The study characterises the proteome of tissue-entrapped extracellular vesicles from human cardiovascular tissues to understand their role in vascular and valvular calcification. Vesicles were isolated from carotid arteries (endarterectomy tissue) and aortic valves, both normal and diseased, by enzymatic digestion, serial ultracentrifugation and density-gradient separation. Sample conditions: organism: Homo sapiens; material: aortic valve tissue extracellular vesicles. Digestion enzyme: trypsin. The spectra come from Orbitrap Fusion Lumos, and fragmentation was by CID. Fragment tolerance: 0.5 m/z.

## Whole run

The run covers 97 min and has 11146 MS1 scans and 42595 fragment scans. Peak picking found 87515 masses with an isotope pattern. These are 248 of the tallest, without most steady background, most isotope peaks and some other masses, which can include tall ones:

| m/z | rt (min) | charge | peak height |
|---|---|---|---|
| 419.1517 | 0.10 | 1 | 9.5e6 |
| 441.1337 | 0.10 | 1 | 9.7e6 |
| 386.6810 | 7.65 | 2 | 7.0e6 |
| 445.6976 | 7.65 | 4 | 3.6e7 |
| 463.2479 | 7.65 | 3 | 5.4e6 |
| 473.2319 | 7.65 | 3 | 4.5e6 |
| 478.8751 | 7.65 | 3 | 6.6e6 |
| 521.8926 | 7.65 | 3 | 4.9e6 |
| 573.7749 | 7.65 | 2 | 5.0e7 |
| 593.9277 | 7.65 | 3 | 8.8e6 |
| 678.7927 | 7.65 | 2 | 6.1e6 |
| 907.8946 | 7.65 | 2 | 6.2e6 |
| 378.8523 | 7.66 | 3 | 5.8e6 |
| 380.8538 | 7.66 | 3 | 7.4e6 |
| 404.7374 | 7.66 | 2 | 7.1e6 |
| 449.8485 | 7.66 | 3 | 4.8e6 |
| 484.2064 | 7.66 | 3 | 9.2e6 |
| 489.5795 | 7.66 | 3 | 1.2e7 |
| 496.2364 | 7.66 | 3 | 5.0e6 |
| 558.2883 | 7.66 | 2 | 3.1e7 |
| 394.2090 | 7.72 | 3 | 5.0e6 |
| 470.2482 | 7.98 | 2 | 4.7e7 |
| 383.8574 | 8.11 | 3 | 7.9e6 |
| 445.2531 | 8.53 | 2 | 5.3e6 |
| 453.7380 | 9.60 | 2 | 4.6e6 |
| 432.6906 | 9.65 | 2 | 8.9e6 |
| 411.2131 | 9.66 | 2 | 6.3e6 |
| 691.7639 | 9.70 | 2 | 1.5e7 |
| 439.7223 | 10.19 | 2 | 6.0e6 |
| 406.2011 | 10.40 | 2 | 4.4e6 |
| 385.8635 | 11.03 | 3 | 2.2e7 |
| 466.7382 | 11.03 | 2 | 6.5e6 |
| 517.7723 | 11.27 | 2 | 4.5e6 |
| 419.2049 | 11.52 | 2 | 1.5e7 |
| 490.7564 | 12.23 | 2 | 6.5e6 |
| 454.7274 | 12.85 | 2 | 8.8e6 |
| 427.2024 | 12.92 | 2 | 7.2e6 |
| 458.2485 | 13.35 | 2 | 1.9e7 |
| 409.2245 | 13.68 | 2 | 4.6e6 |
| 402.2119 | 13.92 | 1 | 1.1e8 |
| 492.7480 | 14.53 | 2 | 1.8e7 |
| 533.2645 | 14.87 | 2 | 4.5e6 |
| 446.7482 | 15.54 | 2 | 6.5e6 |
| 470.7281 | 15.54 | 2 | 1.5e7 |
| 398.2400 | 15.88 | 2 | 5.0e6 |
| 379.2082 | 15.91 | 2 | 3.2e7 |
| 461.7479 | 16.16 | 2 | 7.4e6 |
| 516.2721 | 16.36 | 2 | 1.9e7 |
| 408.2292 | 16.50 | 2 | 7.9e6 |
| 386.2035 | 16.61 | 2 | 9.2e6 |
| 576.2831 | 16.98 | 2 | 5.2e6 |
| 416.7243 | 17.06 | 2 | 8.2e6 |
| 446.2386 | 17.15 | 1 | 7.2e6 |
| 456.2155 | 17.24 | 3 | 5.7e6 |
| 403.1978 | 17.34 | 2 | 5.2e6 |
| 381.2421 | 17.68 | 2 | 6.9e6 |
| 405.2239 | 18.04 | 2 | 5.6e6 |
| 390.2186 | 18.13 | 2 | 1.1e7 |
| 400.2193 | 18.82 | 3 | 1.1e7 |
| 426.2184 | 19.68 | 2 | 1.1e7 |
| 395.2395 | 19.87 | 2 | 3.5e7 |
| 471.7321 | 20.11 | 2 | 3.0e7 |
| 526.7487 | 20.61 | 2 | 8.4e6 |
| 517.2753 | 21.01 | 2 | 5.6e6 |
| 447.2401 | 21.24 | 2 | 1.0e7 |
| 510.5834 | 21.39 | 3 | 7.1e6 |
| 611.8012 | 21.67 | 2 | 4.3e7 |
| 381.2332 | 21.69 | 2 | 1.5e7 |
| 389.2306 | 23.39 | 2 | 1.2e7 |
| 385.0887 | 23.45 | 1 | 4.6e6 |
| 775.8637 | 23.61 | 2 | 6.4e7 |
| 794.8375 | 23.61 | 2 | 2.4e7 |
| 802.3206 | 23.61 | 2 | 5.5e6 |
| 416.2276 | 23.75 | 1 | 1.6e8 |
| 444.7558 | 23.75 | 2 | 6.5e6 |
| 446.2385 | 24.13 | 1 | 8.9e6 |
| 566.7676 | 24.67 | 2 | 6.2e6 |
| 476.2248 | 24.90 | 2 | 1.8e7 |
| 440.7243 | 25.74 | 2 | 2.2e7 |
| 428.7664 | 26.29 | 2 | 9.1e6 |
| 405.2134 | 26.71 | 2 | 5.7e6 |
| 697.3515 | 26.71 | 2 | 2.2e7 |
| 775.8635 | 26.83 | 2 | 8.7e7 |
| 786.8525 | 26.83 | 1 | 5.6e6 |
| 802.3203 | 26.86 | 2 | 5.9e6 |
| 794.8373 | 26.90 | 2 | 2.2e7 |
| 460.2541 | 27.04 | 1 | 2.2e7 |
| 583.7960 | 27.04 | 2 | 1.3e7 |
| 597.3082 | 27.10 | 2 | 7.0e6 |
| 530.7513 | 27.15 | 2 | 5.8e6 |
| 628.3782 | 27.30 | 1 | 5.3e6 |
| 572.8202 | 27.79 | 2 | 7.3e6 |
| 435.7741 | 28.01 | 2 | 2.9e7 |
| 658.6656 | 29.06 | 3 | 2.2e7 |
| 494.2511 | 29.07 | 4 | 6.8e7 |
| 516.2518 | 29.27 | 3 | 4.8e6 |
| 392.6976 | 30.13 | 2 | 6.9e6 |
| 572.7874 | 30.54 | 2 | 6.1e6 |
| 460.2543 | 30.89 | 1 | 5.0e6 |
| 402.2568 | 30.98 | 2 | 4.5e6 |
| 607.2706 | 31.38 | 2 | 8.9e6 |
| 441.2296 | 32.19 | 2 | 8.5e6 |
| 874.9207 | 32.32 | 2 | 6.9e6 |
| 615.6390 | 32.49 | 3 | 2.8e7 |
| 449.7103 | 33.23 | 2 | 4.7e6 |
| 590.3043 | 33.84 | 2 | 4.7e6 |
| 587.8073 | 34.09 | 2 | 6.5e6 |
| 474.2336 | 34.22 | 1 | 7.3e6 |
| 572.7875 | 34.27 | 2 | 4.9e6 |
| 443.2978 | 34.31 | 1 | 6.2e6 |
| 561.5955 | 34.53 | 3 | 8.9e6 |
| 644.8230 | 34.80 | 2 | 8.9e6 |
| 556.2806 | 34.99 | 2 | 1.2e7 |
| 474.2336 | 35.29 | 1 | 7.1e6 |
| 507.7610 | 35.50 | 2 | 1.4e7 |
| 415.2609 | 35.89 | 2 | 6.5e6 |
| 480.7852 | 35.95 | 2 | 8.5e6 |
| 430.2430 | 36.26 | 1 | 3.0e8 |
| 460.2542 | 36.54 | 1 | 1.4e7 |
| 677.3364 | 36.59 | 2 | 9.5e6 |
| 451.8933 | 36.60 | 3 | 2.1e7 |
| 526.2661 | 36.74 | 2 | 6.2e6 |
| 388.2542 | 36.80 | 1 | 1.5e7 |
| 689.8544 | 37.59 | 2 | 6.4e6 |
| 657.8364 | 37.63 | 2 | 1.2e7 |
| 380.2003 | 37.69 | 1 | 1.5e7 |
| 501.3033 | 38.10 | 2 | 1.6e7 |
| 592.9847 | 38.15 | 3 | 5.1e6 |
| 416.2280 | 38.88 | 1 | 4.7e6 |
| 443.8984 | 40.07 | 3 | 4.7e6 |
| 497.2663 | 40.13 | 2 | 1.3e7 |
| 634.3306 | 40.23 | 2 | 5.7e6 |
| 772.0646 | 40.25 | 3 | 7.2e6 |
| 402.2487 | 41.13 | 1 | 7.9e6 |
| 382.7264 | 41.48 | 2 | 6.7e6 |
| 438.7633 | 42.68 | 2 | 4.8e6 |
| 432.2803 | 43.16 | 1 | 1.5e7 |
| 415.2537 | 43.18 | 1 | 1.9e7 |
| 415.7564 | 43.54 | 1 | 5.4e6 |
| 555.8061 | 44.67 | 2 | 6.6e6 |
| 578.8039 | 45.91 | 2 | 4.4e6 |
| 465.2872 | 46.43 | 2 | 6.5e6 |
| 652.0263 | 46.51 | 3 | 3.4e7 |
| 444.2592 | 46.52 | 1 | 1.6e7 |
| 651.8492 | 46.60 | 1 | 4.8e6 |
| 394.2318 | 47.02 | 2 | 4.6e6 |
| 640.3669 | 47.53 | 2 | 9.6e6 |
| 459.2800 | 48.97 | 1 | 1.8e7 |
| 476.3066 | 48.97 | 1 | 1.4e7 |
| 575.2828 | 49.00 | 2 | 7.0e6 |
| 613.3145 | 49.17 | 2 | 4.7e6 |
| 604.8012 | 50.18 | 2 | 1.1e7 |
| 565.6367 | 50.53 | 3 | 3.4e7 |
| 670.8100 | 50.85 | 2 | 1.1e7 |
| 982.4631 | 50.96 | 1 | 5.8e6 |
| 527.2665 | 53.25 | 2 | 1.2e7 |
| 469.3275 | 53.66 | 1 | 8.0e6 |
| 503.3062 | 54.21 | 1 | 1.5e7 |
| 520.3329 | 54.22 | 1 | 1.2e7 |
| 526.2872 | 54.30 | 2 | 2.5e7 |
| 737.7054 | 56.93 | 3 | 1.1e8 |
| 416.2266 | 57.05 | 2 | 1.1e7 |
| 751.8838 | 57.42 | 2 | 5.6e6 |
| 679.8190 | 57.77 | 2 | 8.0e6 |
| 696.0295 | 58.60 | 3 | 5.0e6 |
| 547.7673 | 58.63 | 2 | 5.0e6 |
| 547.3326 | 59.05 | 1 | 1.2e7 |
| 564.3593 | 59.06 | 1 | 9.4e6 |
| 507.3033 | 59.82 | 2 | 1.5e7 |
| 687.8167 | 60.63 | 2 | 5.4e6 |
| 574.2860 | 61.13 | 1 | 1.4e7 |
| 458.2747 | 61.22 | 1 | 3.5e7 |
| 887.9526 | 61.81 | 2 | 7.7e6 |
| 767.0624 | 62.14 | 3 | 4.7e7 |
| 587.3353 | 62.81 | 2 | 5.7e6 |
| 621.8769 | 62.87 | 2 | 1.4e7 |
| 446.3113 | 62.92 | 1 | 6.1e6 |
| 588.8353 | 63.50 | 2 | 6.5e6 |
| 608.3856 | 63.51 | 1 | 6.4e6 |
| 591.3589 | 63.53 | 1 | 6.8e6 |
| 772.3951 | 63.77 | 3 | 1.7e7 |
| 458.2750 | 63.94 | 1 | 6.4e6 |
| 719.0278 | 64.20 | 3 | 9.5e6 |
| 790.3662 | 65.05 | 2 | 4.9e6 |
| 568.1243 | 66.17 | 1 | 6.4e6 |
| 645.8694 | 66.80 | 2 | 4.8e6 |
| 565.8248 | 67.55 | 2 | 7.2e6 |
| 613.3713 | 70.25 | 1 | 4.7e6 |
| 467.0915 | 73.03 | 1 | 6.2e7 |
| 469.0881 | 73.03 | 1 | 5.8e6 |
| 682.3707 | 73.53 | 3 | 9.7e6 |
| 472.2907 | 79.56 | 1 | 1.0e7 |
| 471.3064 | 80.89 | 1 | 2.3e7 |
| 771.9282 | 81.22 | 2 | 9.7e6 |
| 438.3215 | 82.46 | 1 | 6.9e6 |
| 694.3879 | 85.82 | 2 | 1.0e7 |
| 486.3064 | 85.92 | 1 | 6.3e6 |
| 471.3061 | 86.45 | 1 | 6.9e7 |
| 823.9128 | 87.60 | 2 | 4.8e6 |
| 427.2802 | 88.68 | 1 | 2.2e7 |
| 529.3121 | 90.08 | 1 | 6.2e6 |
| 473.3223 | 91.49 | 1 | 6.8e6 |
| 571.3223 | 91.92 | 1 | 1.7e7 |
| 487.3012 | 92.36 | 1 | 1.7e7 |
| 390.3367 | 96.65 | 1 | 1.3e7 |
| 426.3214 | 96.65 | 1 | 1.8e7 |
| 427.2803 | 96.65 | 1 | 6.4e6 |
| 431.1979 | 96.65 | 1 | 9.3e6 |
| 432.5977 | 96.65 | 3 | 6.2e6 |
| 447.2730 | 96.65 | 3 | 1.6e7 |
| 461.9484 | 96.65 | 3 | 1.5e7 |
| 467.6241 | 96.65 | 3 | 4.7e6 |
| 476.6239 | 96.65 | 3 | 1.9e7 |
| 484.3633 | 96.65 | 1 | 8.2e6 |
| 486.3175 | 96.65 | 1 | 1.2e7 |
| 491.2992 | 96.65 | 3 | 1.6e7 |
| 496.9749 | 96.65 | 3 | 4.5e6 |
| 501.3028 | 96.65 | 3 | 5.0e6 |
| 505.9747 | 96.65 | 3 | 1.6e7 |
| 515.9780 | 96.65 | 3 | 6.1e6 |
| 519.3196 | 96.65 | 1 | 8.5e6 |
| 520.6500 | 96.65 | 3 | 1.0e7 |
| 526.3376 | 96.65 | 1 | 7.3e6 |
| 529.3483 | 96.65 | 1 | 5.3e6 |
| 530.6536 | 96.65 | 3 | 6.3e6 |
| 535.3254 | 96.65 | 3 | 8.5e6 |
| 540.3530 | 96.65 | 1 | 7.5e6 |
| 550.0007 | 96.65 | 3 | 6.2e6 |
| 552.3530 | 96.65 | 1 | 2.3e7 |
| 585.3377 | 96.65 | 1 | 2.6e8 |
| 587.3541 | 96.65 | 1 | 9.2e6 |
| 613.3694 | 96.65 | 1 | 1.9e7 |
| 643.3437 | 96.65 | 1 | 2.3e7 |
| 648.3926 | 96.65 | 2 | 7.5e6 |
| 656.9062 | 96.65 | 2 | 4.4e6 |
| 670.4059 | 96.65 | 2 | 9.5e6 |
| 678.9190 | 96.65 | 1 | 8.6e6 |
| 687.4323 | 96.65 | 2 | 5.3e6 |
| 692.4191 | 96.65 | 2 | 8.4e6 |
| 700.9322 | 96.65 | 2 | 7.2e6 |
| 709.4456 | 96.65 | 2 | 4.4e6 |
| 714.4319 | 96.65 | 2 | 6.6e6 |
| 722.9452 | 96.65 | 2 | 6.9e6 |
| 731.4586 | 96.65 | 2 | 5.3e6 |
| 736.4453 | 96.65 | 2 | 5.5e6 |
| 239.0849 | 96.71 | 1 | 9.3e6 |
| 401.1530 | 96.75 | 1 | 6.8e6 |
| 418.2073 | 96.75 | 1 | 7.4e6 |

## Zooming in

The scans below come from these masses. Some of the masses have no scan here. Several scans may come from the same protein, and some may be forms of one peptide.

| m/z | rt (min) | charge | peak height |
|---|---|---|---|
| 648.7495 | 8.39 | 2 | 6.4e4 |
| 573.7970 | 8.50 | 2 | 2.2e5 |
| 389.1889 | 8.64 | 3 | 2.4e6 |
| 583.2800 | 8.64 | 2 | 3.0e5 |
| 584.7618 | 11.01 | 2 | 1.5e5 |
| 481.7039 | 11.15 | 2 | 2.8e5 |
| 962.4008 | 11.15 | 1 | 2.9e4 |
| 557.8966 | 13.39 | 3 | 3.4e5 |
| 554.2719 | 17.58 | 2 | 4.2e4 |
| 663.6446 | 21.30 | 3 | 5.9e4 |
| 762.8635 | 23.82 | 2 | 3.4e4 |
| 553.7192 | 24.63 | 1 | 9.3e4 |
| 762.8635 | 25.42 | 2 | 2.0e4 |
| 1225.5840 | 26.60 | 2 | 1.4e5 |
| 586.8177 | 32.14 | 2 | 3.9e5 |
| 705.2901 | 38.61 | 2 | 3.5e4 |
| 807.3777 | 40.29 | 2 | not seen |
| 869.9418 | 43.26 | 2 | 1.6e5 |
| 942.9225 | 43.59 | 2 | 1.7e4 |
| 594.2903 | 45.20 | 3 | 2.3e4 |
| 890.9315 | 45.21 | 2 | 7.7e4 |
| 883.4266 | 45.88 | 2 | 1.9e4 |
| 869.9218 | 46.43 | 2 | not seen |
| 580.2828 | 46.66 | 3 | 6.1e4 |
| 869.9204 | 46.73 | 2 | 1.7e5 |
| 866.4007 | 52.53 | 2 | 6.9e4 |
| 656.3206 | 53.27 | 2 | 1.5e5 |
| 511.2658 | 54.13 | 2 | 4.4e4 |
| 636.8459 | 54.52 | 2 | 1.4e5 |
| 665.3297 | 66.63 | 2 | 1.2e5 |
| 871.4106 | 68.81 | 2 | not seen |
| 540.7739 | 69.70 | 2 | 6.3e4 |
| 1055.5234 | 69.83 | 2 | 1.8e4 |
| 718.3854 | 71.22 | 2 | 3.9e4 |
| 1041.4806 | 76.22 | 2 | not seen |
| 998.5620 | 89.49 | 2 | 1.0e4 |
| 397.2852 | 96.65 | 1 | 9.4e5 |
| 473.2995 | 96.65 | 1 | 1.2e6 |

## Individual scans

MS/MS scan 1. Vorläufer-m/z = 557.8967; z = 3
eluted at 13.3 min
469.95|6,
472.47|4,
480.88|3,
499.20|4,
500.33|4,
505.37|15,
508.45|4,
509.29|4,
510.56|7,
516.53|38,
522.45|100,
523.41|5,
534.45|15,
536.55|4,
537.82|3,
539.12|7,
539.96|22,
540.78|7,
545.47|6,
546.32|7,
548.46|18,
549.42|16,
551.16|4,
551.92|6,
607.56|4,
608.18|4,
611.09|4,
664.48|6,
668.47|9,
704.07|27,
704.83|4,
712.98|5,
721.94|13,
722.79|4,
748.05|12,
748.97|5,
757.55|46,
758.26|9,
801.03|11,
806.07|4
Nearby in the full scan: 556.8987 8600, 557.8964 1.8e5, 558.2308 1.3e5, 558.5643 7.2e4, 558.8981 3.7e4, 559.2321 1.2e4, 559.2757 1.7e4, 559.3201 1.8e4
Proposed peptide: ASADLM(diox)SYC(cam)EEHAR - about even
Explained peaks:
| m/z | ion |
|---|---|
| 721.94 | y(11)²⁺ |
| 757.55 | y(12)²⁺ |
| 505.37 | y(12)³⁺ |
| 801.03 | y(13)²⁺ |
| 534.45 | y(13)³⁺ |
| 516.53 | b(9)²⁺ |

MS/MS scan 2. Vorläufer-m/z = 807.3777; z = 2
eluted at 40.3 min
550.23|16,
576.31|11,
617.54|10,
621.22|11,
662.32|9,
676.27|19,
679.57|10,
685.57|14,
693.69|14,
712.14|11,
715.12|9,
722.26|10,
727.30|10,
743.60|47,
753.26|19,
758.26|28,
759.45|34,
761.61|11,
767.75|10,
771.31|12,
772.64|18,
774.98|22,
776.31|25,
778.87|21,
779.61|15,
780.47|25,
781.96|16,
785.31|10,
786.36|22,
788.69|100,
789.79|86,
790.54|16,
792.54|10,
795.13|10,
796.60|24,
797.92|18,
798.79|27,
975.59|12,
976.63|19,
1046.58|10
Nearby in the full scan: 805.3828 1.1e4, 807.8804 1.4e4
Proposed peptide: EM(ox)GYAATEQEISLR - about even
Explained peaks:
| m/z | ion |
|---|---|
| 617.54 | y(5) |
| 975.59 | y(8) |
| 1046.58 | y(9) |
| 550.23 | b(5)-H2O |
| 621.22 | b(6)-H2O |
| 722.26 | b(7)-H2O |

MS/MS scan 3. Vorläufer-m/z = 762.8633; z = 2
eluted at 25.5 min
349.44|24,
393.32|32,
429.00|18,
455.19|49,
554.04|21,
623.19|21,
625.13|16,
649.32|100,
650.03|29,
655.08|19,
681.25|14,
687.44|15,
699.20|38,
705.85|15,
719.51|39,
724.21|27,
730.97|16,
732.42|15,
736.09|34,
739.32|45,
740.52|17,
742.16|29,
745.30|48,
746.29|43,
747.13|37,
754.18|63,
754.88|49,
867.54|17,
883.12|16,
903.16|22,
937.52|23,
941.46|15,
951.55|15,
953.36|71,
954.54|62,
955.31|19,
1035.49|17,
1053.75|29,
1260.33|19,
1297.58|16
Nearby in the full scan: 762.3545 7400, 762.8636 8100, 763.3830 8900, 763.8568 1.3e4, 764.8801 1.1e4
Proposed peptide: EVNEVSQNFQ(deam)TTK - more likely than not; else EVNEVSQN(deam)FQTTK - less likely
The peaks do not settle the modification site.
Explained peaks, assuming the first:
| m/z | ion |
|---|---|
| 349.44 | y(3) |
| 739.32 | y(6) |
| 867.54 | y(7) |
| 954.54 | y(8) |
| 1053.75 | y(9) |
| 937.52 | y(8)-NH3 |
| 455.19 | b(4)-NH3 |
| 754.18 | parent-H2O²⁺ |

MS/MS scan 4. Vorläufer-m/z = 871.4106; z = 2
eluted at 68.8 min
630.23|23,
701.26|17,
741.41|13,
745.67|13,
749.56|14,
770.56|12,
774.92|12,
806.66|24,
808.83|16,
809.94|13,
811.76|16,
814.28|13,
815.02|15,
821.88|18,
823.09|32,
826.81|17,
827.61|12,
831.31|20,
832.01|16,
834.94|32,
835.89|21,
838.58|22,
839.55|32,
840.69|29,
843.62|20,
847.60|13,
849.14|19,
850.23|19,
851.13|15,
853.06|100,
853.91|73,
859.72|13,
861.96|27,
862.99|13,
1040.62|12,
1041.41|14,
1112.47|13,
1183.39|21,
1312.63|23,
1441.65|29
Proposed peptide: LGLGIDEDEVAAEEPNA - highly likely
Explained peaks:
| m/z | ion |
|---|---|
| 630.23 | y(6) |
| 701.26 | y(7) |
| 1041.41 | b(10) |
| 1112.47 | b(11) |
| 1312.63 | b(13) |
| 1441.65 | b(14) |

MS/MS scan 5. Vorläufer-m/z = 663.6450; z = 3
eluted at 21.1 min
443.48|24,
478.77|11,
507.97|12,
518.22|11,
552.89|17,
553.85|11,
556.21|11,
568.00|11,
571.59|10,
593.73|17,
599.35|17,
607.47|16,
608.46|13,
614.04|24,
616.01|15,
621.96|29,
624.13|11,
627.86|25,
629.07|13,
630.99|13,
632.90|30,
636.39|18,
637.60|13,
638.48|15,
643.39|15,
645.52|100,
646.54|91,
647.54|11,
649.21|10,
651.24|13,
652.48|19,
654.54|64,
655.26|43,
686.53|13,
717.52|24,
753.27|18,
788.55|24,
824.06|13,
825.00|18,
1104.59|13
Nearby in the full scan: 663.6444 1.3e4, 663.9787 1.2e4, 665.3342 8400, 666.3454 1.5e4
Proposed peptide: AAEAAAAPAESAAPAAGEEPSK + a sodium ion in place of a proton (+21.982 Da) (site open) - about even
Explained peaks:
| m/z | ion |
|---|---|
| 753.27 | y(16)²⁺ |
| 824.06 | y(18)²⁺ |
| 1104.59 | b(13) |
| 552.89 | b(13)²⁺ |
| 443.48 | y(9)²⁺ or y(4)-NH3 |
| 717.52 | y(7) or y(15)²⁺ |
| 788.55 | y(8) or y(17)²⁺ |

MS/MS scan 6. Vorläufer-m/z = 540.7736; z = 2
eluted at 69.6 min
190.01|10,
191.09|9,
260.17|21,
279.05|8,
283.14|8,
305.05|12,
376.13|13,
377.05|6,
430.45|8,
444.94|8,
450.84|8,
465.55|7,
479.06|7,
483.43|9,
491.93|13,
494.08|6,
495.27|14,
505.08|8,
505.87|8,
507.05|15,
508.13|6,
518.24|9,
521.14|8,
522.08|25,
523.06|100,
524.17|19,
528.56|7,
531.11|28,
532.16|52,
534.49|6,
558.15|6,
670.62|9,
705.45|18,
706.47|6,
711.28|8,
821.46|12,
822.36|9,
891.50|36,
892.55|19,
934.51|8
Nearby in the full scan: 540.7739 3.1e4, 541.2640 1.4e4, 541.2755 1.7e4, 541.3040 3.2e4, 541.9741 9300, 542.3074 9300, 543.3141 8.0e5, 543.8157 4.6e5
Proposed peptide: (ac)-M(ox)DAFQGILK - almost certain
Explained peaks:
| m/z | ion |
|---|---|
| 260.17 | y(2) |
| 430.45 | y(4) |
| 705.45 | y(6) |
| 891.50 | y(8) |
| 190.01 | b(1) |
| 305.05 | b(2) |
| 376.13 | b(3) |
| 523.06 | b(4) |
| 821.46 | b(7) |
| 934.51 | b(8) |
| 505.08 | b(4)-H2O |
| 532.16 | parent-H2O²⁺ |
| 524.17 | b(4) iso1 |
| 706.47 | y(6) iso1 |
| 892.55 | y(8) iso1 |

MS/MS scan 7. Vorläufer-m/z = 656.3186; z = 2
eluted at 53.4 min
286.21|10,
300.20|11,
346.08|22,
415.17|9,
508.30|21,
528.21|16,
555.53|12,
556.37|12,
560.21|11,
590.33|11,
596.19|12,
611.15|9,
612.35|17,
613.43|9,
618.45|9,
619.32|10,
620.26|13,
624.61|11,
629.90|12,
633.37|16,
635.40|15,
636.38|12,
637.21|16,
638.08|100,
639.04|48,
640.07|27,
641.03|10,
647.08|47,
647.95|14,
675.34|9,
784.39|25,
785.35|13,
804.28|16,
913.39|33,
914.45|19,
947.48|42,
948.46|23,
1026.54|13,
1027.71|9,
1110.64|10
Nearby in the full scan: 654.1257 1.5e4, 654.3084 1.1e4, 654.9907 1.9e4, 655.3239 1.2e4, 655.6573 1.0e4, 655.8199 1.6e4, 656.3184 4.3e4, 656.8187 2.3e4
Proposed peptide: VGEIEFEGLM(diox)R - highly likely
Explained peaks:
| m/z | ion |
|---|---|
| 508.30 | y(4) |
| 637.21 | y(5) |
| 784.39 | y(6) |
| 913.39 | y(7) |
| 1026.54 | y(8) |
| 286.21 | b(3) |
| 528.21 | b(5) |
| 675.34 | b(6) |
| 804.28 | b(7) |
| 619.32 | y(5)-H2O |
| 620.26 | y(5)-NH3 |
| 647.08 | parent-H2O²⁺ |
| 785.35 | y(6) iso1 |
| 914.45 | y(7) iso1 |
| 1027.71 | y(8) iso1 |

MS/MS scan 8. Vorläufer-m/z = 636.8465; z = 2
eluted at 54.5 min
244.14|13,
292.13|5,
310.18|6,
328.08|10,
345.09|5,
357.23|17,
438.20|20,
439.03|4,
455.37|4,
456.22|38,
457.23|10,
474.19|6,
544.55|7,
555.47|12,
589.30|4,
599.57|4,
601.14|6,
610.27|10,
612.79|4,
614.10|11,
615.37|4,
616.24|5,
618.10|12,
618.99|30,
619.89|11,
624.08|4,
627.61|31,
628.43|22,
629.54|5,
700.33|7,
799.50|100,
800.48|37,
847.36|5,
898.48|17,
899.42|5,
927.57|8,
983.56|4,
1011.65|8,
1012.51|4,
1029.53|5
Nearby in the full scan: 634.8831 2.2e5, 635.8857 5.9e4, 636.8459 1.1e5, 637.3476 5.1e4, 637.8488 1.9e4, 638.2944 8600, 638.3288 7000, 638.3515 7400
Proposed peptide: EN(deam)TQPFVVLPK - almost certain
Explained peaks:
| m/z | ion |
|---|---|
| 244.14 | y(2) |
| 357.23 | y(3) |
| 456.22 | y(4) |
| 555.47 | y(5) |
| 799.50 | y(7) |
| 927.57 | y(8) |
| 474.19 | b(4) |
| 1029.53 | b(9) |
| 438.20 | y(4)-H2O |
| 328.08 | b(3)-H2O |
| 700.33 | b(6)-H2O |
| 898.48 | b(8)-H2O |
| 1011.65 | y(9)-NH3 or b(9)-H2O |
| 627.61 | parent-H2O²⁺ |
| 439.03 | y(4)-H2O iso1 |
| 800.48 | y(7) iso1 |

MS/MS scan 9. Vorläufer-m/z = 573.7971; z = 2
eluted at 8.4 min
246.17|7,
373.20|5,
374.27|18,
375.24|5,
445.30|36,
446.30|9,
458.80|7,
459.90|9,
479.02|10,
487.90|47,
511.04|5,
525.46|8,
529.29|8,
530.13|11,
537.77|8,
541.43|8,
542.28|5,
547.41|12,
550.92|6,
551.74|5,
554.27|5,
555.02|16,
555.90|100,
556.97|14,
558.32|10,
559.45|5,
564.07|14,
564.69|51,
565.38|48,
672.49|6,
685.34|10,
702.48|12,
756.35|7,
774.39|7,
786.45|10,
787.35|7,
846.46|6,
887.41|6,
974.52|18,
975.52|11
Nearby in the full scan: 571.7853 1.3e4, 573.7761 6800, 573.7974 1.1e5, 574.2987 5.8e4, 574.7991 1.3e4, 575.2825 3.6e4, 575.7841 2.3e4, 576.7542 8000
Proposed peptide: TASTNNIAQAR - almost certain
Explained peaks:
| m/z | ion |
|---|---|
| 246.17 | y(2) |
| 374.27 | y(3) |
| 445.30 | y(4) |
| 558.32 | y(5) |
| 672.49 | y(6) |
| 786.45 | y(7) |
| 887.41 | y(8) |
| 974.52 | y(9) |
| 487.90 | y(9)²⁺ |
| 702.48 | b(7) |
| 541.43 | y(5)-NH3 |
| 479.02 | y(9)-H2O²⁺ |
| 685.34 | b(7)-NH3 |
| 756.35 | b(8)-NH3 |
| 564.69 | parent-H2O²⁺ |
| 375.24 | y(3) iso1 |
| 446.30 | y(4) iso1 |
| 975.52 | y(9) iso1 |

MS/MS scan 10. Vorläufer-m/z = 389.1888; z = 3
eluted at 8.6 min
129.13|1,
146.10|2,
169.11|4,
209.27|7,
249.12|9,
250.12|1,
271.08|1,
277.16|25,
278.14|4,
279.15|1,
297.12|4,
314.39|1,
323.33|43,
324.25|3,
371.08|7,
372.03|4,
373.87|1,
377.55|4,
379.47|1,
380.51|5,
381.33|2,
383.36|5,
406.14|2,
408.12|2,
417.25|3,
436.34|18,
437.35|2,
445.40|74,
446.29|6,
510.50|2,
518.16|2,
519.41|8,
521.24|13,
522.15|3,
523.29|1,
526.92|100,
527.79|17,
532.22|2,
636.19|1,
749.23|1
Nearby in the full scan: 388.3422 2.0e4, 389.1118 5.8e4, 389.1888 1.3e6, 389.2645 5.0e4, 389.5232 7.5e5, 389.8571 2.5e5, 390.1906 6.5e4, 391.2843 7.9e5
Proposed peptide: LM(diox)EDLDRNK - highly likely
Explained peaks:
| m/z | ion |
|---|---|
| 417.25 | y(3) |
| 209.27 | y(3)²⁺ |
| 532.22 | y(4) |
| 323.33 | y(5)²⁺ |
| 445.40 | y(7)²⁺ |
| 526.92 | y(8)²⁺ |
| 277.16 | b(2) |
| 521.24 | b(4) |
| 510.50 | b(8)²⁺ |
| 436.34 | y(7)-H2O²⁺ |
| 249.12 | a(2) |
| 383.36 | parent-H2O³⁺ |
| 522.15 | b(4) iso1 |

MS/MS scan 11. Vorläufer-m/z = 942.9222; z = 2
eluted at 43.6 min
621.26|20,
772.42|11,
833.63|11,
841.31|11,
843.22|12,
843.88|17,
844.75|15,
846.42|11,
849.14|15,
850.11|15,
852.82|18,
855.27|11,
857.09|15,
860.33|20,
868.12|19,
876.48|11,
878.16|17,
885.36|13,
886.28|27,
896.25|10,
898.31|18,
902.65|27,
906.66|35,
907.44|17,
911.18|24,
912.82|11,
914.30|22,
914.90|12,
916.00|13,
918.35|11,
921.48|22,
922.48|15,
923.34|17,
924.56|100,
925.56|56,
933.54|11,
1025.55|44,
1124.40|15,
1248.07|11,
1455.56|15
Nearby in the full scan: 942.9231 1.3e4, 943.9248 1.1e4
Proposed peptide: SETLSNEVFQESEEEK - highly likely
Explained peaks:
| m/z | ion |
|---|---|
| 621.26 | y(5) |
| 878.16 | y(7) |
| 1025.55 | y(8) |
| 1124.40 | y(9) |
| 860.33 | b(8) |
| 843.22 | b(8)-NH3 |

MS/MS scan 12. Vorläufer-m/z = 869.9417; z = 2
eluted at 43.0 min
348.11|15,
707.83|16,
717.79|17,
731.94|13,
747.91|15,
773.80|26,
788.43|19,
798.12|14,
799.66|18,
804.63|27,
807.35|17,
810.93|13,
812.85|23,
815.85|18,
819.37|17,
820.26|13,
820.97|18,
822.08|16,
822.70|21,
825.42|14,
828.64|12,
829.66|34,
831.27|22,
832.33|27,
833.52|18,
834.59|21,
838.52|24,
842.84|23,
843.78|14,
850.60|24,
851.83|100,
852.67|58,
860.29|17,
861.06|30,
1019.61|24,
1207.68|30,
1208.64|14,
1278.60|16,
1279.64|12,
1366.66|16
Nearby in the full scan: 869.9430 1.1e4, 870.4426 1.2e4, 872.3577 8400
Proposed peptide: YIAIASTTVETTDPEK - almost certain
Explained peaks:
| m/z | ion |
|---|---|
| 819.37 | y(7) |
| 1019.61 | y(9) |
| 1207.68 | y(11) |
| 1278.60 | y(12) |
| 731.94 | y(14)²⁺ |
| 788.43 | y(15)²⁺ |
| 348.11 | b(3) |
| 1366.66 | b(13) |
| 861.06 | parent-H2O²⁺ |
| 1208.64 | y(11) iso1 |
| 1279.64 | y(12) iso1 |

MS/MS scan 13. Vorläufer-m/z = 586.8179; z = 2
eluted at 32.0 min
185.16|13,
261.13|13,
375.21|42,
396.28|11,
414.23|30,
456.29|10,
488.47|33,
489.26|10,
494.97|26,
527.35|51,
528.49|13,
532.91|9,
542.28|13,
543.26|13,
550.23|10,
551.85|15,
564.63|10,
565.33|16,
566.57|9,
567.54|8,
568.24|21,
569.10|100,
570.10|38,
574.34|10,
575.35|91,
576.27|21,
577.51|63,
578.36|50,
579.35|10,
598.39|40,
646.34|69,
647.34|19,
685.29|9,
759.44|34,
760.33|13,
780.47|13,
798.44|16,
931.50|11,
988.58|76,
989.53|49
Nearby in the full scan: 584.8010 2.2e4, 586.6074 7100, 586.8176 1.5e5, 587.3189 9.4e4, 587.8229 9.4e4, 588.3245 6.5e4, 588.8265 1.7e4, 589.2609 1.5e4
Proposed peptide: ALGGDLASINNK - almost certain
Explained peaks:
| m/z | ion |
|---|---|
| 261.13 | y(2) |
| 375.21 | y(3) |
| 488.47 | y(4) |
| 575.35 | y(5) |
| 646.34 | y(6) |
| 759.44 | y(7) |
| 931.50 | y(9) |
| 988.58 | y(10) |
| 494.97 | y(10)²⁺ |
| 185.16 | b(2) |
| 414.23 | b(5) |
| 527.35 | b(6) |
| 598.39 | b(7) |
| 685.29 | b(8) |
| 798.44 | b(9) |
| 542.28 | y(11)-H2O²⁺ |
| 396.28 | b(5)-H2O |
| 780.47 | b(9)-H2O |
| 577.51 | parent-H2O²⁺ |
| 528.49 | b(6) iso1 |
| 576.27 | y(5) iso1 |
| 647.34 | y(6) iso1 |
| 760.33 | y(7) iso1 |
| 989.53 | y(10) iso1 |

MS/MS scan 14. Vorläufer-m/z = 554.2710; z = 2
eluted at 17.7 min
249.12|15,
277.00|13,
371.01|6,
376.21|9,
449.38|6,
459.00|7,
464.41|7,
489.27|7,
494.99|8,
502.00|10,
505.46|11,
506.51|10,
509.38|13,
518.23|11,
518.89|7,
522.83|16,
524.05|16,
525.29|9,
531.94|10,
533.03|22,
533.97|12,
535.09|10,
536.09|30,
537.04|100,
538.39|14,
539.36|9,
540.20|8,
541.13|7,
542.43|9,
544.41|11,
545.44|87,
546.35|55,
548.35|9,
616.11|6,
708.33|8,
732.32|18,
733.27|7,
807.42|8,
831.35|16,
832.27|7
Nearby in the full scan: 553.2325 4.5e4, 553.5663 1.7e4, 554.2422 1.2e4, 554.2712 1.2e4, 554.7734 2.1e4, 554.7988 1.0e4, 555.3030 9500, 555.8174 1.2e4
Proposed peptide: M(diox)LVNENEVK - about even
Explained peaks:
| m/z | ion |
|---|---|
| 489.27 | y(4) |
| 732.32 | y(6) |
| 831.35 | y(7) |
| 277.00 | b(2) |
| 376.21 | b(3) |
| 249.12 | a(2) |
| 545.44 | parent-H2O²⁺ |
| 832.27 | y(7) iso1 |

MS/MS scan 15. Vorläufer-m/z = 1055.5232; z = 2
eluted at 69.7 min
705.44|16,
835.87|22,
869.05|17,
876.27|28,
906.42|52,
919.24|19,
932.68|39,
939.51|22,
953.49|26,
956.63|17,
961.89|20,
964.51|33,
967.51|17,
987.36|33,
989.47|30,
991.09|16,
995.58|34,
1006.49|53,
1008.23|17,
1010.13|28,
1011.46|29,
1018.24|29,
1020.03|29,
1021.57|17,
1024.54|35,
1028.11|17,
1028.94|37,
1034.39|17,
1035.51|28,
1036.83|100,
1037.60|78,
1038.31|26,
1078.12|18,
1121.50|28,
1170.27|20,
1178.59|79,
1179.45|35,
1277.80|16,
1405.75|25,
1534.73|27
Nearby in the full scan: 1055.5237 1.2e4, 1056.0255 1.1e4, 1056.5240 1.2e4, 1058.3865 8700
Proposed peptide: AIDIYEQVGTNAM(diox)DSPLLK - about even
Explained peaks:
| m/z | ion |
|---|---|
| 906.42 | y(8) |
| 1121.50 | y(10) |
| 1178.59 | y(11) |
| 1405.75 | y(13) |
| 1534.73 | y(14) |
| 1020.03 | y(18)²⁺ |
| 705.44 | b(6) |
| 989.47 | b(9) |
| 1179.45 | y(11) iso1 |

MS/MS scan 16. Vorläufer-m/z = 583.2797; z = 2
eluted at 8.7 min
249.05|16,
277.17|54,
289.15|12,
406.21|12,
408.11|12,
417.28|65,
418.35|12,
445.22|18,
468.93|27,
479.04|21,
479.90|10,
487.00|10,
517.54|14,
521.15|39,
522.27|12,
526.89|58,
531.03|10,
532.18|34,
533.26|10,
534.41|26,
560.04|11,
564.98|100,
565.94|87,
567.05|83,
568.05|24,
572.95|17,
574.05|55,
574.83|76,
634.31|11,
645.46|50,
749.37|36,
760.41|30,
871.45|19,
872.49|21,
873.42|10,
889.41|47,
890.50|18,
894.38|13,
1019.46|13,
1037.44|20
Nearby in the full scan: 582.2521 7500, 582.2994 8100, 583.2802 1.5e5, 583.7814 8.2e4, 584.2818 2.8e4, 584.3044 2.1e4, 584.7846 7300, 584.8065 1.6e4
Same neutral mass as scan 10, in a different charge state and at about the same time. The peaks in common include scan 10's b(2), b(4), y(3), y(4), y(7)²⁺ and y(8)²⁺.
Proposed peptide: LM(diox)EDLDRNK - highly likely
Explained peaks:
| m/z | ion |
|---|---|
| 417.28 | y(3) |
| 532.18 | y(4) |
| 645.46 | y(5) |
| 760.41 | y(6) |
| 889.41 | y(7) |
| 445.22 | y(7)²⁺ |
| 526.89 | y(8)²⁺ |
| 277.17 | b(2) |
| 406.21 | b(3) |
| 521.15 | b(4) |
| 634.31 | b(5) |
| 749.37 | b(6) |
| 1019.46 | b(8) |
| 871.45 | y(7)-H2O |
| 872.49 | y(7)-NH3 |
| 249.05 | a(2) |
| 574.05 | parent-H2O²⁺ |
| 418.35 | y(3) iso1 |
| 522.27 | b(4) iso1 |
| 533.26 | y(4) iso1 |
| 873.42 | y(7)-NH3 iso1 |
| 890.50 | y(7) iso1 |

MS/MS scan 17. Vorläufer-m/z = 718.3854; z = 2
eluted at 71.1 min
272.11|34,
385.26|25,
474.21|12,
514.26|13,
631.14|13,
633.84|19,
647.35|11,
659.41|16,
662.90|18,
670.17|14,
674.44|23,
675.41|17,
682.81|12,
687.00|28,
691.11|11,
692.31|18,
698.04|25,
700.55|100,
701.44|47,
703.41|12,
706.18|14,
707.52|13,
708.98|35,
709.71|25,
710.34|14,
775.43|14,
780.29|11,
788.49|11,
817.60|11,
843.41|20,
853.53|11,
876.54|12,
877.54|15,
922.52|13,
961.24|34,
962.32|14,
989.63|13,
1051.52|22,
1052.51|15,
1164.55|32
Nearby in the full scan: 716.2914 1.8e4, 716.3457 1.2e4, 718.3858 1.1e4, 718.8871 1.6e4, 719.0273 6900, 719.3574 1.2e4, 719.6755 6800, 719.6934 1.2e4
Proposed peptide: VAIM(diox)ITNFELPR - more likely than not
Explained peaks:
| m/z | ion |
|---|---|
| 272.11 | y(2) |
| 385.26 | y(3) |
| 514.26 | y(4) |
| 876.54 | y(7) |
| 989.63 | y(8) |
| 922.52 | b(8) |
| 1051.52 | b(9) |
| 1164.55 | b(10) |
| 775.43 | y(6) or b(7) |
| 708.98 | parent-H2O²⁺ |
| 1052.51 | b(9) iso1 |

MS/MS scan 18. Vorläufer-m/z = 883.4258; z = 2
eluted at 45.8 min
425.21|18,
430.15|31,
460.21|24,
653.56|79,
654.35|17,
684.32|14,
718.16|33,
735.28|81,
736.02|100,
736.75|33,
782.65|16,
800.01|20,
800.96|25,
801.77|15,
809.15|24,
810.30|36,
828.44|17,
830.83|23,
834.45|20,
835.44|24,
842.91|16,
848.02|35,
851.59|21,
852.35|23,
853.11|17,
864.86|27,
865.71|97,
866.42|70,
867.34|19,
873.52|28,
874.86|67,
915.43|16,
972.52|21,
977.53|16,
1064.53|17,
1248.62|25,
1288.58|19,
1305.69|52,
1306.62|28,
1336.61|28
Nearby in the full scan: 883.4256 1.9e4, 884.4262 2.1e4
Proposed peptide: not identified

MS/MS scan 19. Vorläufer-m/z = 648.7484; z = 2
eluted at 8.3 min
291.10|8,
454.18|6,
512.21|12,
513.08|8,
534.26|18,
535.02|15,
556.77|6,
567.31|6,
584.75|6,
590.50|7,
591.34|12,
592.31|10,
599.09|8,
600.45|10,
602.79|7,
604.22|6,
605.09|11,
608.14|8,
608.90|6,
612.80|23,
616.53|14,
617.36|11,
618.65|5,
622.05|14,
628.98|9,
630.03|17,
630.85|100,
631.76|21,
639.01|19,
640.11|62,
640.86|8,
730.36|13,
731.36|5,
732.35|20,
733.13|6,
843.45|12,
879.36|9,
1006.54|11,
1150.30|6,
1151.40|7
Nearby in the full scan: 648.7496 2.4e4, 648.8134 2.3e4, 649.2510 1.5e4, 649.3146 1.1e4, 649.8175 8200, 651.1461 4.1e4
Proposed peptide: DNSTM(ox)GYM(diox)MAK - about even; else DNSTM(ox)GYMM(diox)AK - about even
The peaks do not settle the modification site.
Explained peaks, assuming the first:
| m/z | ion |
|---|---|
| 512.21 | y(4) |
| 732.35 | y(6) |
| 879.36 | y(7) |
| 534.26 | y(9)²⁺ |
| 591.34 | y(10)²⁺ |
| 622.05 | b(6) |
| 1150.30 | b(10) |
| 604.22 | b(6)-H2O |
| 605.09 | b(6)-NH3 |
| 640.11 | parent-H2O²⁺ |

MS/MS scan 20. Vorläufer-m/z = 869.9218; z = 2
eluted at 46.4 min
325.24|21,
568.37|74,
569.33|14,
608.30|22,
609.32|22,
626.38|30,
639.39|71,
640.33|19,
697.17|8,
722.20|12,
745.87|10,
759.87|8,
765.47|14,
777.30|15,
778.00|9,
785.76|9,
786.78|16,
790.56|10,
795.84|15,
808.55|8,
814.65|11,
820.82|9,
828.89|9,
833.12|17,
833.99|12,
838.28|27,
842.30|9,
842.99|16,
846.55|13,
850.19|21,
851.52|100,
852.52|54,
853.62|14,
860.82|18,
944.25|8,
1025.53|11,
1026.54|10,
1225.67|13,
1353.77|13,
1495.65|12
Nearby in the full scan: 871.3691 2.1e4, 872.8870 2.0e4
Proposed peptide: ANTVQEATFQM(diox)ELPK - about even
Explained peaks:
| m/z | ion |
|---|---|
| 777.30 | y(6) |
| 1025.53 | y(8) |
| 1225.67 | y(10) |
| 1353.77 | y(11) |
| 1495.65 | b(13) |
| 626.38 | b(6)-NH3 |
| 860.82 | parent-H2O²⁺ |

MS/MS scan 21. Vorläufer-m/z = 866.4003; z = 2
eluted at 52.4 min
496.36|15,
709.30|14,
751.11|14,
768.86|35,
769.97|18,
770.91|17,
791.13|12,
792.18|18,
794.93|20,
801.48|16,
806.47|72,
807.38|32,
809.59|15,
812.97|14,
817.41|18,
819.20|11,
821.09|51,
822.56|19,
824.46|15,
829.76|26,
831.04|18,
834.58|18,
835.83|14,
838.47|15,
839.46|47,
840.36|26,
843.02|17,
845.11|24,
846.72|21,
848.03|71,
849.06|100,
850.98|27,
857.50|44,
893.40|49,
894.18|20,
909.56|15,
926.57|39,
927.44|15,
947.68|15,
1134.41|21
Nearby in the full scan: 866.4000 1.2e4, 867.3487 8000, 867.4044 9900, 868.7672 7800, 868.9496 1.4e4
Proposed peptide: VVDNGLQLSPEDDETT - highly likely
Explained peaks:
| m/z | ion |
|---|---|
| 709.30 | y(6) |
| 806.47 | y(7) |
| 893.40 | y(8) |
| 1134.41 | y(10) |
| 839.46 | b(8) |
| 926.57 | b(9) |
| 822.56 | b(8)-NH3 |
| 909.56 | b(9)-NH3 |
| 857.50 | parent-H2O²⁺ |
| 807.38 | y(7) iso1 |
| 840.36 | b(8) iso1 |
| 927.44 | b(9) iso1 |

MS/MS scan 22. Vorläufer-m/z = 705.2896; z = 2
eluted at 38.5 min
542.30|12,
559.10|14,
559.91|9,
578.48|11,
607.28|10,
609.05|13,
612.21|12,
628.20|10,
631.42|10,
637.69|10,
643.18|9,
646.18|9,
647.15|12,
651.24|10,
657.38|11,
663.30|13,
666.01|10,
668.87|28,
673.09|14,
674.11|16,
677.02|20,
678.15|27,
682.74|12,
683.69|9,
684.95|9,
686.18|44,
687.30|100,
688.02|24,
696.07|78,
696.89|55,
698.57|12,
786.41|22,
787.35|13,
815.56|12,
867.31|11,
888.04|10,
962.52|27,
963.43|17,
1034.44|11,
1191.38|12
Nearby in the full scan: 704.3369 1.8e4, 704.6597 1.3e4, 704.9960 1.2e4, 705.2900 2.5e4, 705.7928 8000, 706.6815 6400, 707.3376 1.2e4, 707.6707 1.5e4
Proposed peptide: M(ox)AGTAFDFENM(diox)K - less likely
Explained peaks:
| m/z | ion |
|---|---|
| 815.56 | y(6) |
| 962.52 | y(7) |
| 696.07 | parent-H2O²⁺ |
| 963.43 | y(7) iso1 |

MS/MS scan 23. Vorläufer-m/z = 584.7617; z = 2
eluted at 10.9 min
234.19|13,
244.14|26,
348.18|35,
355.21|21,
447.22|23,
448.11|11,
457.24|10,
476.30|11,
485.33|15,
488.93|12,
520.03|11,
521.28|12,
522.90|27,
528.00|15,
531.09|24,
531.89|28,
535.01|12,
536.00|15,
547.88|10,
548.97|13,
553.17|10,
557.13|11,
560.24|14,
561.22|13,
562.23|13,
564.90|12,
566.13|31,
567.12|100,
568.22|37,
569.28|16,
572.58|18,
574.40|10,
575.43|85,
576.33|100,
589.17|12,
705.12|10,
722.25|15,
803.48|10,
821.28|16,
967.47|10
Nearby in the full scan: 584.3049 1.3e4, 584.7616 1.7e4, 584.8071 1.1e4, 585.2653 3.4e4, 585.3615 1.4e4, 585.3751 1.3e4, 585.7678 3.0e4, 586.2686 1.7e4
Proposed peptide: SDM(diox)DQIVNSK - highly likely
Explained peaks:
| m/z | ion |
|---|---|
| 234.19 | y(2) |
| 348.18 | y(3) |
| 447.22 | y(4) |
| 560.24 | y(5) |
| 803.48 | y(7) |
| 722.25 | b(6) |
| 821.28 | b(7) |
| 705.12 | b(6)-NH3 |
| 575.43 | parent-H2O²⁺ |

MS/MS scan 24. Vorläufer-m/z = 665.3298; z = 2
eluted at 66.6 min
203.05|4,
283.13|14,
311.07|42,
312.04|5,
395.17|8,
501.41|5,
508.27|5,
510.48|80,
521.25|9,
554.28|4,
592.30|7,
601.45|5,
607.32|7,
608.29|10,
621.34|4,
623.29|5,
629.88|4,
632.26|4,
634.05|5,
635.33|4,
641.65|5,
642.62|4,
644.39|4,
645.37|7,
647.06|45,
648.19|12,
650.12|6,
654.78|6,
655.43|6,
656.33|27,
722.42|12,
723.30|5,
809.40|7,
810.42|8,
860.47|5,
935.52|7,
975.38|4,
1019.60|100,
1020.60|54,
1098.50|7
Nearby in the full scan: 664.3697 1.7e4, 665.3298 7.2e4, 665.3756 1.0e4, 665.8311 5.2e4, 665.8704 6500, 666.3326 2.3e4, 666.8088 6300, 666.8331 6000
Proposed peptide: FM(diox)PLSDVLYGR - highly likely
Explained peaks:
| m/z | ion |
|---|---|
| 395.17 | y(3) |
| 508.27 | y(4) |
| 607.32 | y(5) |
| 722.42 | y(6) |
| 809.40 | y(7) |
| 1019.60 | y(9) |
| 510.48 | y(9)²⁺ |
| 311.07 | b(2) |
| 521.25 | b(4) |
| 608.29 | b(5) |
| 723.30 | b(6) |
| 935.52 | b(8) |
| 1098.50 | b(9) |
| 283.13 | a(2) |
| 656.33 | parent-H2O²⁺ |
| 1020.60 | y(9) iso1 |

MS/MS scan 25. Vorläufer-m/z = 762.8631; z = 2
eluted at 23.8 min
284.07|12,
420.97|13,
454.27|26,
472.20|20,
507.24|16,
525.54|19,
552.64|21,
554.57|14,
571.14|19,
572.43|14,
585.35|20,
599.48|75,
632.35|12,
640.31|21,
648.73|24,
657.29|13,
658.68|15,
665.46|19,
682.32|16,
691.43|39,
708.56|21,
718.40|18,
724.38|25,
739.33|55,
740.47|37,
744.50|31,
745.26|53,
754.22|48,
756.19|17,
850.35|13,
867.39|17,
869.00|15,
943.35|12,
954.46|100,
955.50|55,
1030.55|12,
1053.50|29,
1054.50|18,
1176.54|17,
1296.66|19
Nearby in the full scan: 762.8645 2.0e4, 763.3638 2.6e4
Proposed peptide: EVNEVSQN(deam)FQTTK - more likely than not; else EVNEVSQNFQ(deam)TTK - less likely
The peaks do not settle the modification site.
Explained peaks, assuming the first:
| m/z | ion |
|---|---|
| 739.33 | y(6) |
| 867.39 | y(7) |
| 954.46 | y(8) |
| 1053.50 | y(9) |
| 1296.66 | y(11) |
| 648.73 | y(11)²⁺ |
| 472.20 | b(4) |
| 571.14 | b(5) |
| 1176.54 | b(10) |
| 850.35 | y(7)-NH3 |
| 454.27 | b(4)-H2O |
| 640.31 | b(6)-H2O |
| 754.22 | parent-H2O²⁺ |
| 955.50 | y(8) iso1 |
| 1054.50 | y(9) iso1 |

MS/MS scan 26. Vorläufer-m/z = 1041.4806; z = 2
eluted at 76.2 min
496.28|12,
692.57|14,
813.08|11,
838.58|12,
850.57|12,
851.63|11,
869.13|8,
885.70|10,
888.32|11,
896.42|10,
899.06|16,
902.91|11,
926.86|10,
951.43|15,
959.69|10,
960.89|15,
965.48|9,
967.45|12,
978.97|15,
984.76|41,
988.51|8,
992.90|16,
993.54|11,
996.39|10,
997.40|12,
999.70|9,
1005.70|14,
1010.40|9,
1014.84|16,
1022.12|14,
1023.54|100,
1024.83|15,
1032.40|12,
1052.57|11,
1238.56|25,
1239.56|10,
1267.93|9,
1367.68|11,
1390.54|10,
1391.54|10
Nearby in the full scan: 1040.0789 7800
Proposed peptide: IQM(diox)YFEWSDGTPVTFTK - highly likely
Explained peaks:
| m/z | ion |
|---|---|
| 496.28 | y(4) |
| 692.57 | y(6) |
| 850.57 | y(8) |
| 965.48 | y(9) |
| 1052.57 | y(10) |
| 1238.56 | y(11) |
| 1367.68 | y(12) |
| 984.76 | y(16)²⁺ |
| 1390.54 | b(11) |
| 1032.40 | parent-H2O²⁺ |
| 1239.56 | y(11) iso1 |
| 1391.54 | b(11) iso1 |

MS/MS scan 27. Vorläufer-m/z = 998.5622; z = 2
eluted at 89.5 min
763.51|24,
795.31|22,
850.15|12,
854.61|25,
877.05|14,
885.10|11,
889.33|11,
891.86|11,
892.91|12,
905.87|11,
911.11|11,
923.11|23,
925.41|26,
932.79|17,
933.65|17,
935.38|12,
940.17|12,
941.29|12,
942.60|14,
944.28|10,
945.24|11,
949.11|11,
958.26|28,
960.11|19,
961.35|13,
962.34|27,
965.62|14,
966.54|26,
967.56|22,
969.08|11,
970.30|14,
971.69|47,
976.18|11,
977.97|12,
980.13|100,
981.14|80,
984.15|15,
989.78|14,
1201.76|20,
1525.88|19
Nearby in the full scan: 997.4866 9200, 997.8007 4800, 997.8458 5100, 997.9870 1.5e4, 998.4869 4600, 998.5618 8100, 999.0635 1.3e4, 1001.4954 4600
Proposed peptide: INQDPQVM(diox)LAPLISIALK - about even
Explained peaks:
| m/z | ion |
|---|---|
| 854.61 | y(8) |
| 925.41 | y(9) |
| 1201.76 | y(11) |
| 1525.88 | y(14) |
| 763.51 | y(14)²⁺ |
| 885.10 | y(16)²⁺ |
| 795.31 | b(7) |
| 958.26 | b(8) |
| 941.29 | b(8)-NH3 |
| 989.78 | parent-H2O²⁺ |

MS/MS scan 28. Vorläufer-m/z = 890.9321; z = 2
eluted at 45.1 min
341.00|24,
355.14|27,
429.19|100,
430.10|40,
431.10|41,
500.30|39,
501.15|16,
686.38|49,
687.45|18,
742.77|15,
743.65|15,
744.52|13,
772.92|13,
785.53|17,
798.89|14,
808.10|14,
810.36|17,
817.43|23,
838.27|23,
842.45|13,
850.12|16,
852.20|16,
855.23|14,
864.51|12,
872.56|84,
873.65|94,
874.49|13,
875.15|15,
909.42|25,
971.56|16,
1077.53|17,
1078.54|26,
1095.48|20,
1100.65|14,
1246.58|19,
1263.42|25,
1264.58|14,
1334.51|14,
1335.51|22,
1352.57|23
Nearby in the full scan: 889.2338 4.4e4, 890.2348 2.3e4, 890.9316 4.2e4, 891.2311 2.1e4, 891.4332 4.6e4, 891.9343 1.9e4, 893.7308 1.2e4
Proposed peptide: NM(diox)EQFQVSVSVAPNAK - highly likely
Explained peaks:
| m/z | ion |
|---|---|
| 429.19 | y(4) |
| 500.30 | y(5) |
| 686.38 | y(7) |
| 785.53 | y(8) |
| 872.56 | y(9) |
| 971.56 | y(10) |
| 1246.58 | y(12) |
| 810.36 | b(6) |
| 909.42 | b(7) |
| 1095.48 | b(9) |
| 1352.57 | b(12) |
| 1077.53 | b(9)-H2O |
| 1078.54 | b(9)-NH3 |
| 1334.51 | b(12)-H2O |
| 1335.51 | b(12)-NH3 |
| 430.10 | y(4) iso1 |
| 501.15 | y(5) iso1 |
| 687.45 | y(7) iso1 |

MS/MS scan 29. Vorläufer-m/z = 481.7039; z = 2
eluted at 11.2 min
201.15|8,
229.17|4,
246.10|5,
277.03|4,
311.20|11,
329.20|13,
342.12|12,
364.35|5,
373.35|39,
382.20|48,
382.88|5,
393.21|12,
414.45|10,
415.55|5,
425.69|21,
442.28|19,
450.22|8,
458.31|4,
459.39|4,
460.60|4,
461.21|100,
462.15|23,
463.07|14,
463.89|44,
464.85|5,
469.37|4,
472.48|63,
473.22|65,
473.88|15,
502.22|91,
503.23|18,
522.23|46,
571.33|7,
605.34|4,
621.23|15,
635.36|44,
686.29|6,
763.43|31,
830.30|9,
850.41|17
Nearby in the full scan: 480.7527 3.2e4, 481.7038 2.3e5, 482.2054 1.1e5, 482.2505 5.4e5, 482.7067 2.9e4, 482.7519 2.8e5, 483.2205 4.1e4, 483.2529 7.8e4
Proposed peptide: NNLC(cam)PSGSN - almost certain
Explained peaks:
| m/z | ion |
|---|---|
| 277.03 | y(3) |
| 461.21 | y(5) |
| 621.23 | y(6) |
| 229.17 | b(2) |
| 342.12 | b(3) |
| 502.22 | b(4) |
| 686.29 | b(6) |
| 830.30 | b(8) |
| 201.15 | a(2) |
| 571.33 | a(5) |
| 472.48 | parent-H2O²⁺ |
| 462.15 | y(5) iso1 |
| 503.23 | b(4) iso1 |

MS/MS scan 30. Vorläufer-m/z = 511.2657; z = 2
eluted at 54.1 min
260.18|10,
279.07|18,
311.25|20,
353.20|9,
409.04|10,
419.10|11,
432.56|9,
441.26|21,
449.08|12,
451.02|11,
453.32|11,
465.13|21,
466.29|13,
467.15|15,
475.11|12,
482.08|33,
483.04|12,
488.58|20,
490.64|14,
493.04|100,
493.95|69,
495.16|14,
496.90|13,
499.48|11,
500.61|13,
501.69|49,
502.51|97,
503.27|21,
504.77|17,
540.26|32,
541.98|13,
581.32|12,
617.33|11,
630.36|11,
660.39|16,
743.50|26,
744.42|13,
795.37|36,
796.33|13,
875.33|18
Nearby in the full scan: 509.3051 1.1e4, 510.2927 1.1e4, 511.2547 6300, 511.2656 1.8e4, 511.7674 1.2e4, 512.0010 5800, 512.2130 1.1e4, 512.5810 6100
Proposed peptide: DM(diox)LEQLLK - highly likely
Explained peaks:
| m/z | ion |
|---|---|
| 260.18 | y(2) |
| 630.36 | y(5) |
| 743.50 | y(6) |
| 279.07 | b(2) |
| 875.33 | b(7) |
| 502.51 | parent-H2O²⁺ |

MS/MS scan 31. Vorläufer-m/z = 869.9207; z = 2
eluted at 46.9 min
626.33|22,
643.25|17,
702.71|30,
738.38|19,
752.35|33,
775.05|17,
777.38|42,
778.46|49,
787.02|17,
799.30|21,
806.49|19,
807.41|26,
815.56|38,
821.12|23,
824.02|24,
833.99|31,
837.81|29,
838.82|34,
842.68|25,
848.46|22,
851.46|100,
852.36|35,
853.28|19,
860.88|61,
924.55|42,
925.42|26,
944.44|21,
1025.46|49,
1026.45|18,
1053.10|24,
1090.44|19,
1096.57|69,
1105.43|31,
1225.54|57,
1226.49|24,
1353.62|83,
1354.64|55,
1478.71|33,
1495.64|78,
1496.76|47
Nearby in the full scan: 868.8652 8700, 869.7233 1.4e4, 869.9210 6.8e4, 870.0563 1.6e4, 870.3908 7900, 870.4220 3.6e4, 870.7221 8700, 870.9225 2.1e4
Proposed peptide: ANTVQEATFQM(diox)ELPK - highly likely
Explained peaks:
| m/z | ion |
|---|---|
| 777.38 | y(6) |
| 924.55 | y(7) |
| 1025.46 | y(8) |
| 1096.57 | y(9) |
| 1225.54 | y(10) |
| 1353.62 | y(11) |
| 643.25 | b(6) |
| 1090.44 | b(10) |
| 1495.64 | b(13) |
| 626.33 | b(6)-NH3 |
| 944.44 | b(9)-H2O |
| 860.88 | parent-H2O²⁺ |
| 925.42 | y(7) iso1 |
| 1026.45 | y(8) iso1 |
| 1226.49 | y(10) iso1 |
| 1354.64 | y(11) iso1 |
| 1496.76 | b(13) iso1 |

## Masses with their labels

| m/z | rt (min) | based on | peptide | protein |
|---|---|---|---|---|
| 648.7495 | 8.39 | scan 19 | DNSTM(ox)GYM(diox)MAK (site uncertain) | HSP90AB1 (or a close relative) |
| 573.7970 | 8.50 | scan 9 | TASTNNIAQAR | GNG12 |
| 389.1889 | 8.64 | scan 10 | LM(diox)EDLDRNK | S100A6 |
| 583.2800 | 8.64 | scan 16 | LM(diox)EDLDRNK | S100A6 |
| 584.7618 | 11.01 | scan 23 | SDM(diox)DQIVNSK | NIBAN1 |
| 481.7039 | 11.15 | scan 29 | NNLC(cam)PSGSN | CD81 |
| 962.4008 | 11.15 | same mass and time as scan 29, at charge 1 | NNLC(cam)PSGSN | CD81 |
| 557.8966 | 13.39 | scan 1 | ASADLM(diox)SYC(cam)EEHAR (only a guess) | GNG12, if the peptide is right |
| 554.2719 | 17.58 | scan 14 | M(diox)LVNENEVK (uncertain) | DAAM1, if the peptide is right |
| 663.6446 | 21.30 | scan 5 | AAEAAAAPAESAAPAAGEEPSK plus a sodium ion in place of a proton (+21.982 Da), site not determined (only a guess) | BASP1, if the peptide is right |
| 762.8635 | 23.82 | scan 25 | EVNEVSQN(deam)FQTTK (site uncertain) | NIBAN1 |
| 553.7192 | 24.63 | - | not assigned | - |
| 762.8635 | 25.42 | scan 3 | EVNEVSQNFQ(deam)TTK (site uncertain) | NIBAN1 |
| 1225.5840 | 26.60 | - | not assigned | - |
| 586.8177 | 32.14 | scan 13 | ALGGDLASINNK | MRC1 |
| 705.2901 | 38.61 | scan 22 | M(ox)AGTAFDFENM(diox)K (only a guess) | GDI1, if the peptide is right |
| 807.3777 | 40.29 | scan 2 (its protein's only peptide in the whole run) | EM(ox)GYAATEQEISLR (uncertain) | BTN3A3, if the peptide is right (rests on one peptide) |
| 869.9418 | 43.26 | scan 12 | YIAIASTTVETTDPEK | GDI1 |
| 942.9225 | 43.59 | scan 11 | SETLSNEVFQESEEEK | NIBAN1 |
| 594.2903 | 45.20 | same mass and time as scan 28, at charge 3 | NM(diox)EQFQVSVSVAPNAK | ITIH4 |
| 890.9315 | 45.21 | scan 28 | NM(diox)EQFQVSVSVAPNAK | ITIH4 |
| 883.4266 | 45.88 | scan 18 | not assigned | - |
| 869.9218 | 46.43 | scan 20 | ANTVQEATFQM(diox)ELPK (only a guess) | ITIH4, if the peptide is right |
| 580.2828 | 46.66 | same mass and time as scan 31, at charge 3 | ANTVQEATFQM(diox)ELPK | ITIH4 |
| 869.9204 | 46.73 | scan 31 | ANTVQEATFQM(diox)ELPK | ITIH4 |
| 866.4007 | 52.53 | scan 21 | VVDNGLQLSPEDDETT | CALHM5 |
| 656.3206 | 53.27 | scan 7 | VGEIEFEGLM(diox)R | ADD3 |
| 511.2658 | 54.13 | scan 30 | DM(diox)LEQLLK | DAAM1 (or a close relative) |
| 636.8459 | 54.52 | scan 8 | EN(deam)TQPFVVLPK | NIBAN1 |
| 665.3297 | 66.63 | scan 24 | FM(diox)PLSDVLYGR | BST1 |
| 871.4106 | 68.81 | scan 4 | LGLGIDEDEVAAEEPNA | HSP90AB1 |
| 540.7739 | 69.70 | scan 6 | (ac)-M(ox)DAFQGILK | CALHM5 |
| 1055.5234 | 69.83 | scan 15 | AIDIYEQVGTNAM(diox)DSPLLK (only a guess) | NAPA, if the peptide is right |
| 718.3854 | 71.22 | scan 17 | VAIM(diox)ITNFELPR (uncertain) | ANO6, if the peptide is right |
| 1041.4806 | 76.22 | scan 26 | IQM(diox)YFEWSDGTPVTFTK | MRC1 |
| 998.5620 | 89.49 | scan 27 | INQDPQVM(diox)LAPLISIALK (only a guess) | PGM1, if the peptide is right |
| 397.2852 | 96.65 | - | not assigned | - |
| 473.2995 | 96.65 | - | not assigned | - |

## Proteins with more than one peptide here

- Scans 3, 8, 11, 23 and 25: 4 peptides of Protein Niban 1 (NIBAN1, Q9BZQ8). These scans cover residues 150-160, 311-320, 372-384 and 611-626 of its 928 residues.
- Scans 4 and 19: 2 peptides of Heat shock protein HSP 90-beta (HSP90AB1, P08238). These scans cover residues 613-623 and 686-702 of its 724 residues. 1 of the peptides could also come from a close relative.
- Scans 6 and 21: 2 peptides of Calcium homeostasis modulator protein 5 (CALHM5, Q8N5C1). These scans cover residues 1-9 and 284-299 of its 309 residues.
- Scans 13 and 26: 2 peptides of Macrophage mannose receptor 1 (MRC1, P22897). These scans cover residues 431-447 and 682-693 of its 1456 residues.
- Scans 28 and 31: 2 peptides of Inter-alpha-trypsin inhibitor heavy chain H4 (ITIH4, Q14624). These scans cover residues 61-75 and 124-139 of its 930 residues. Scan 20 may belong here too.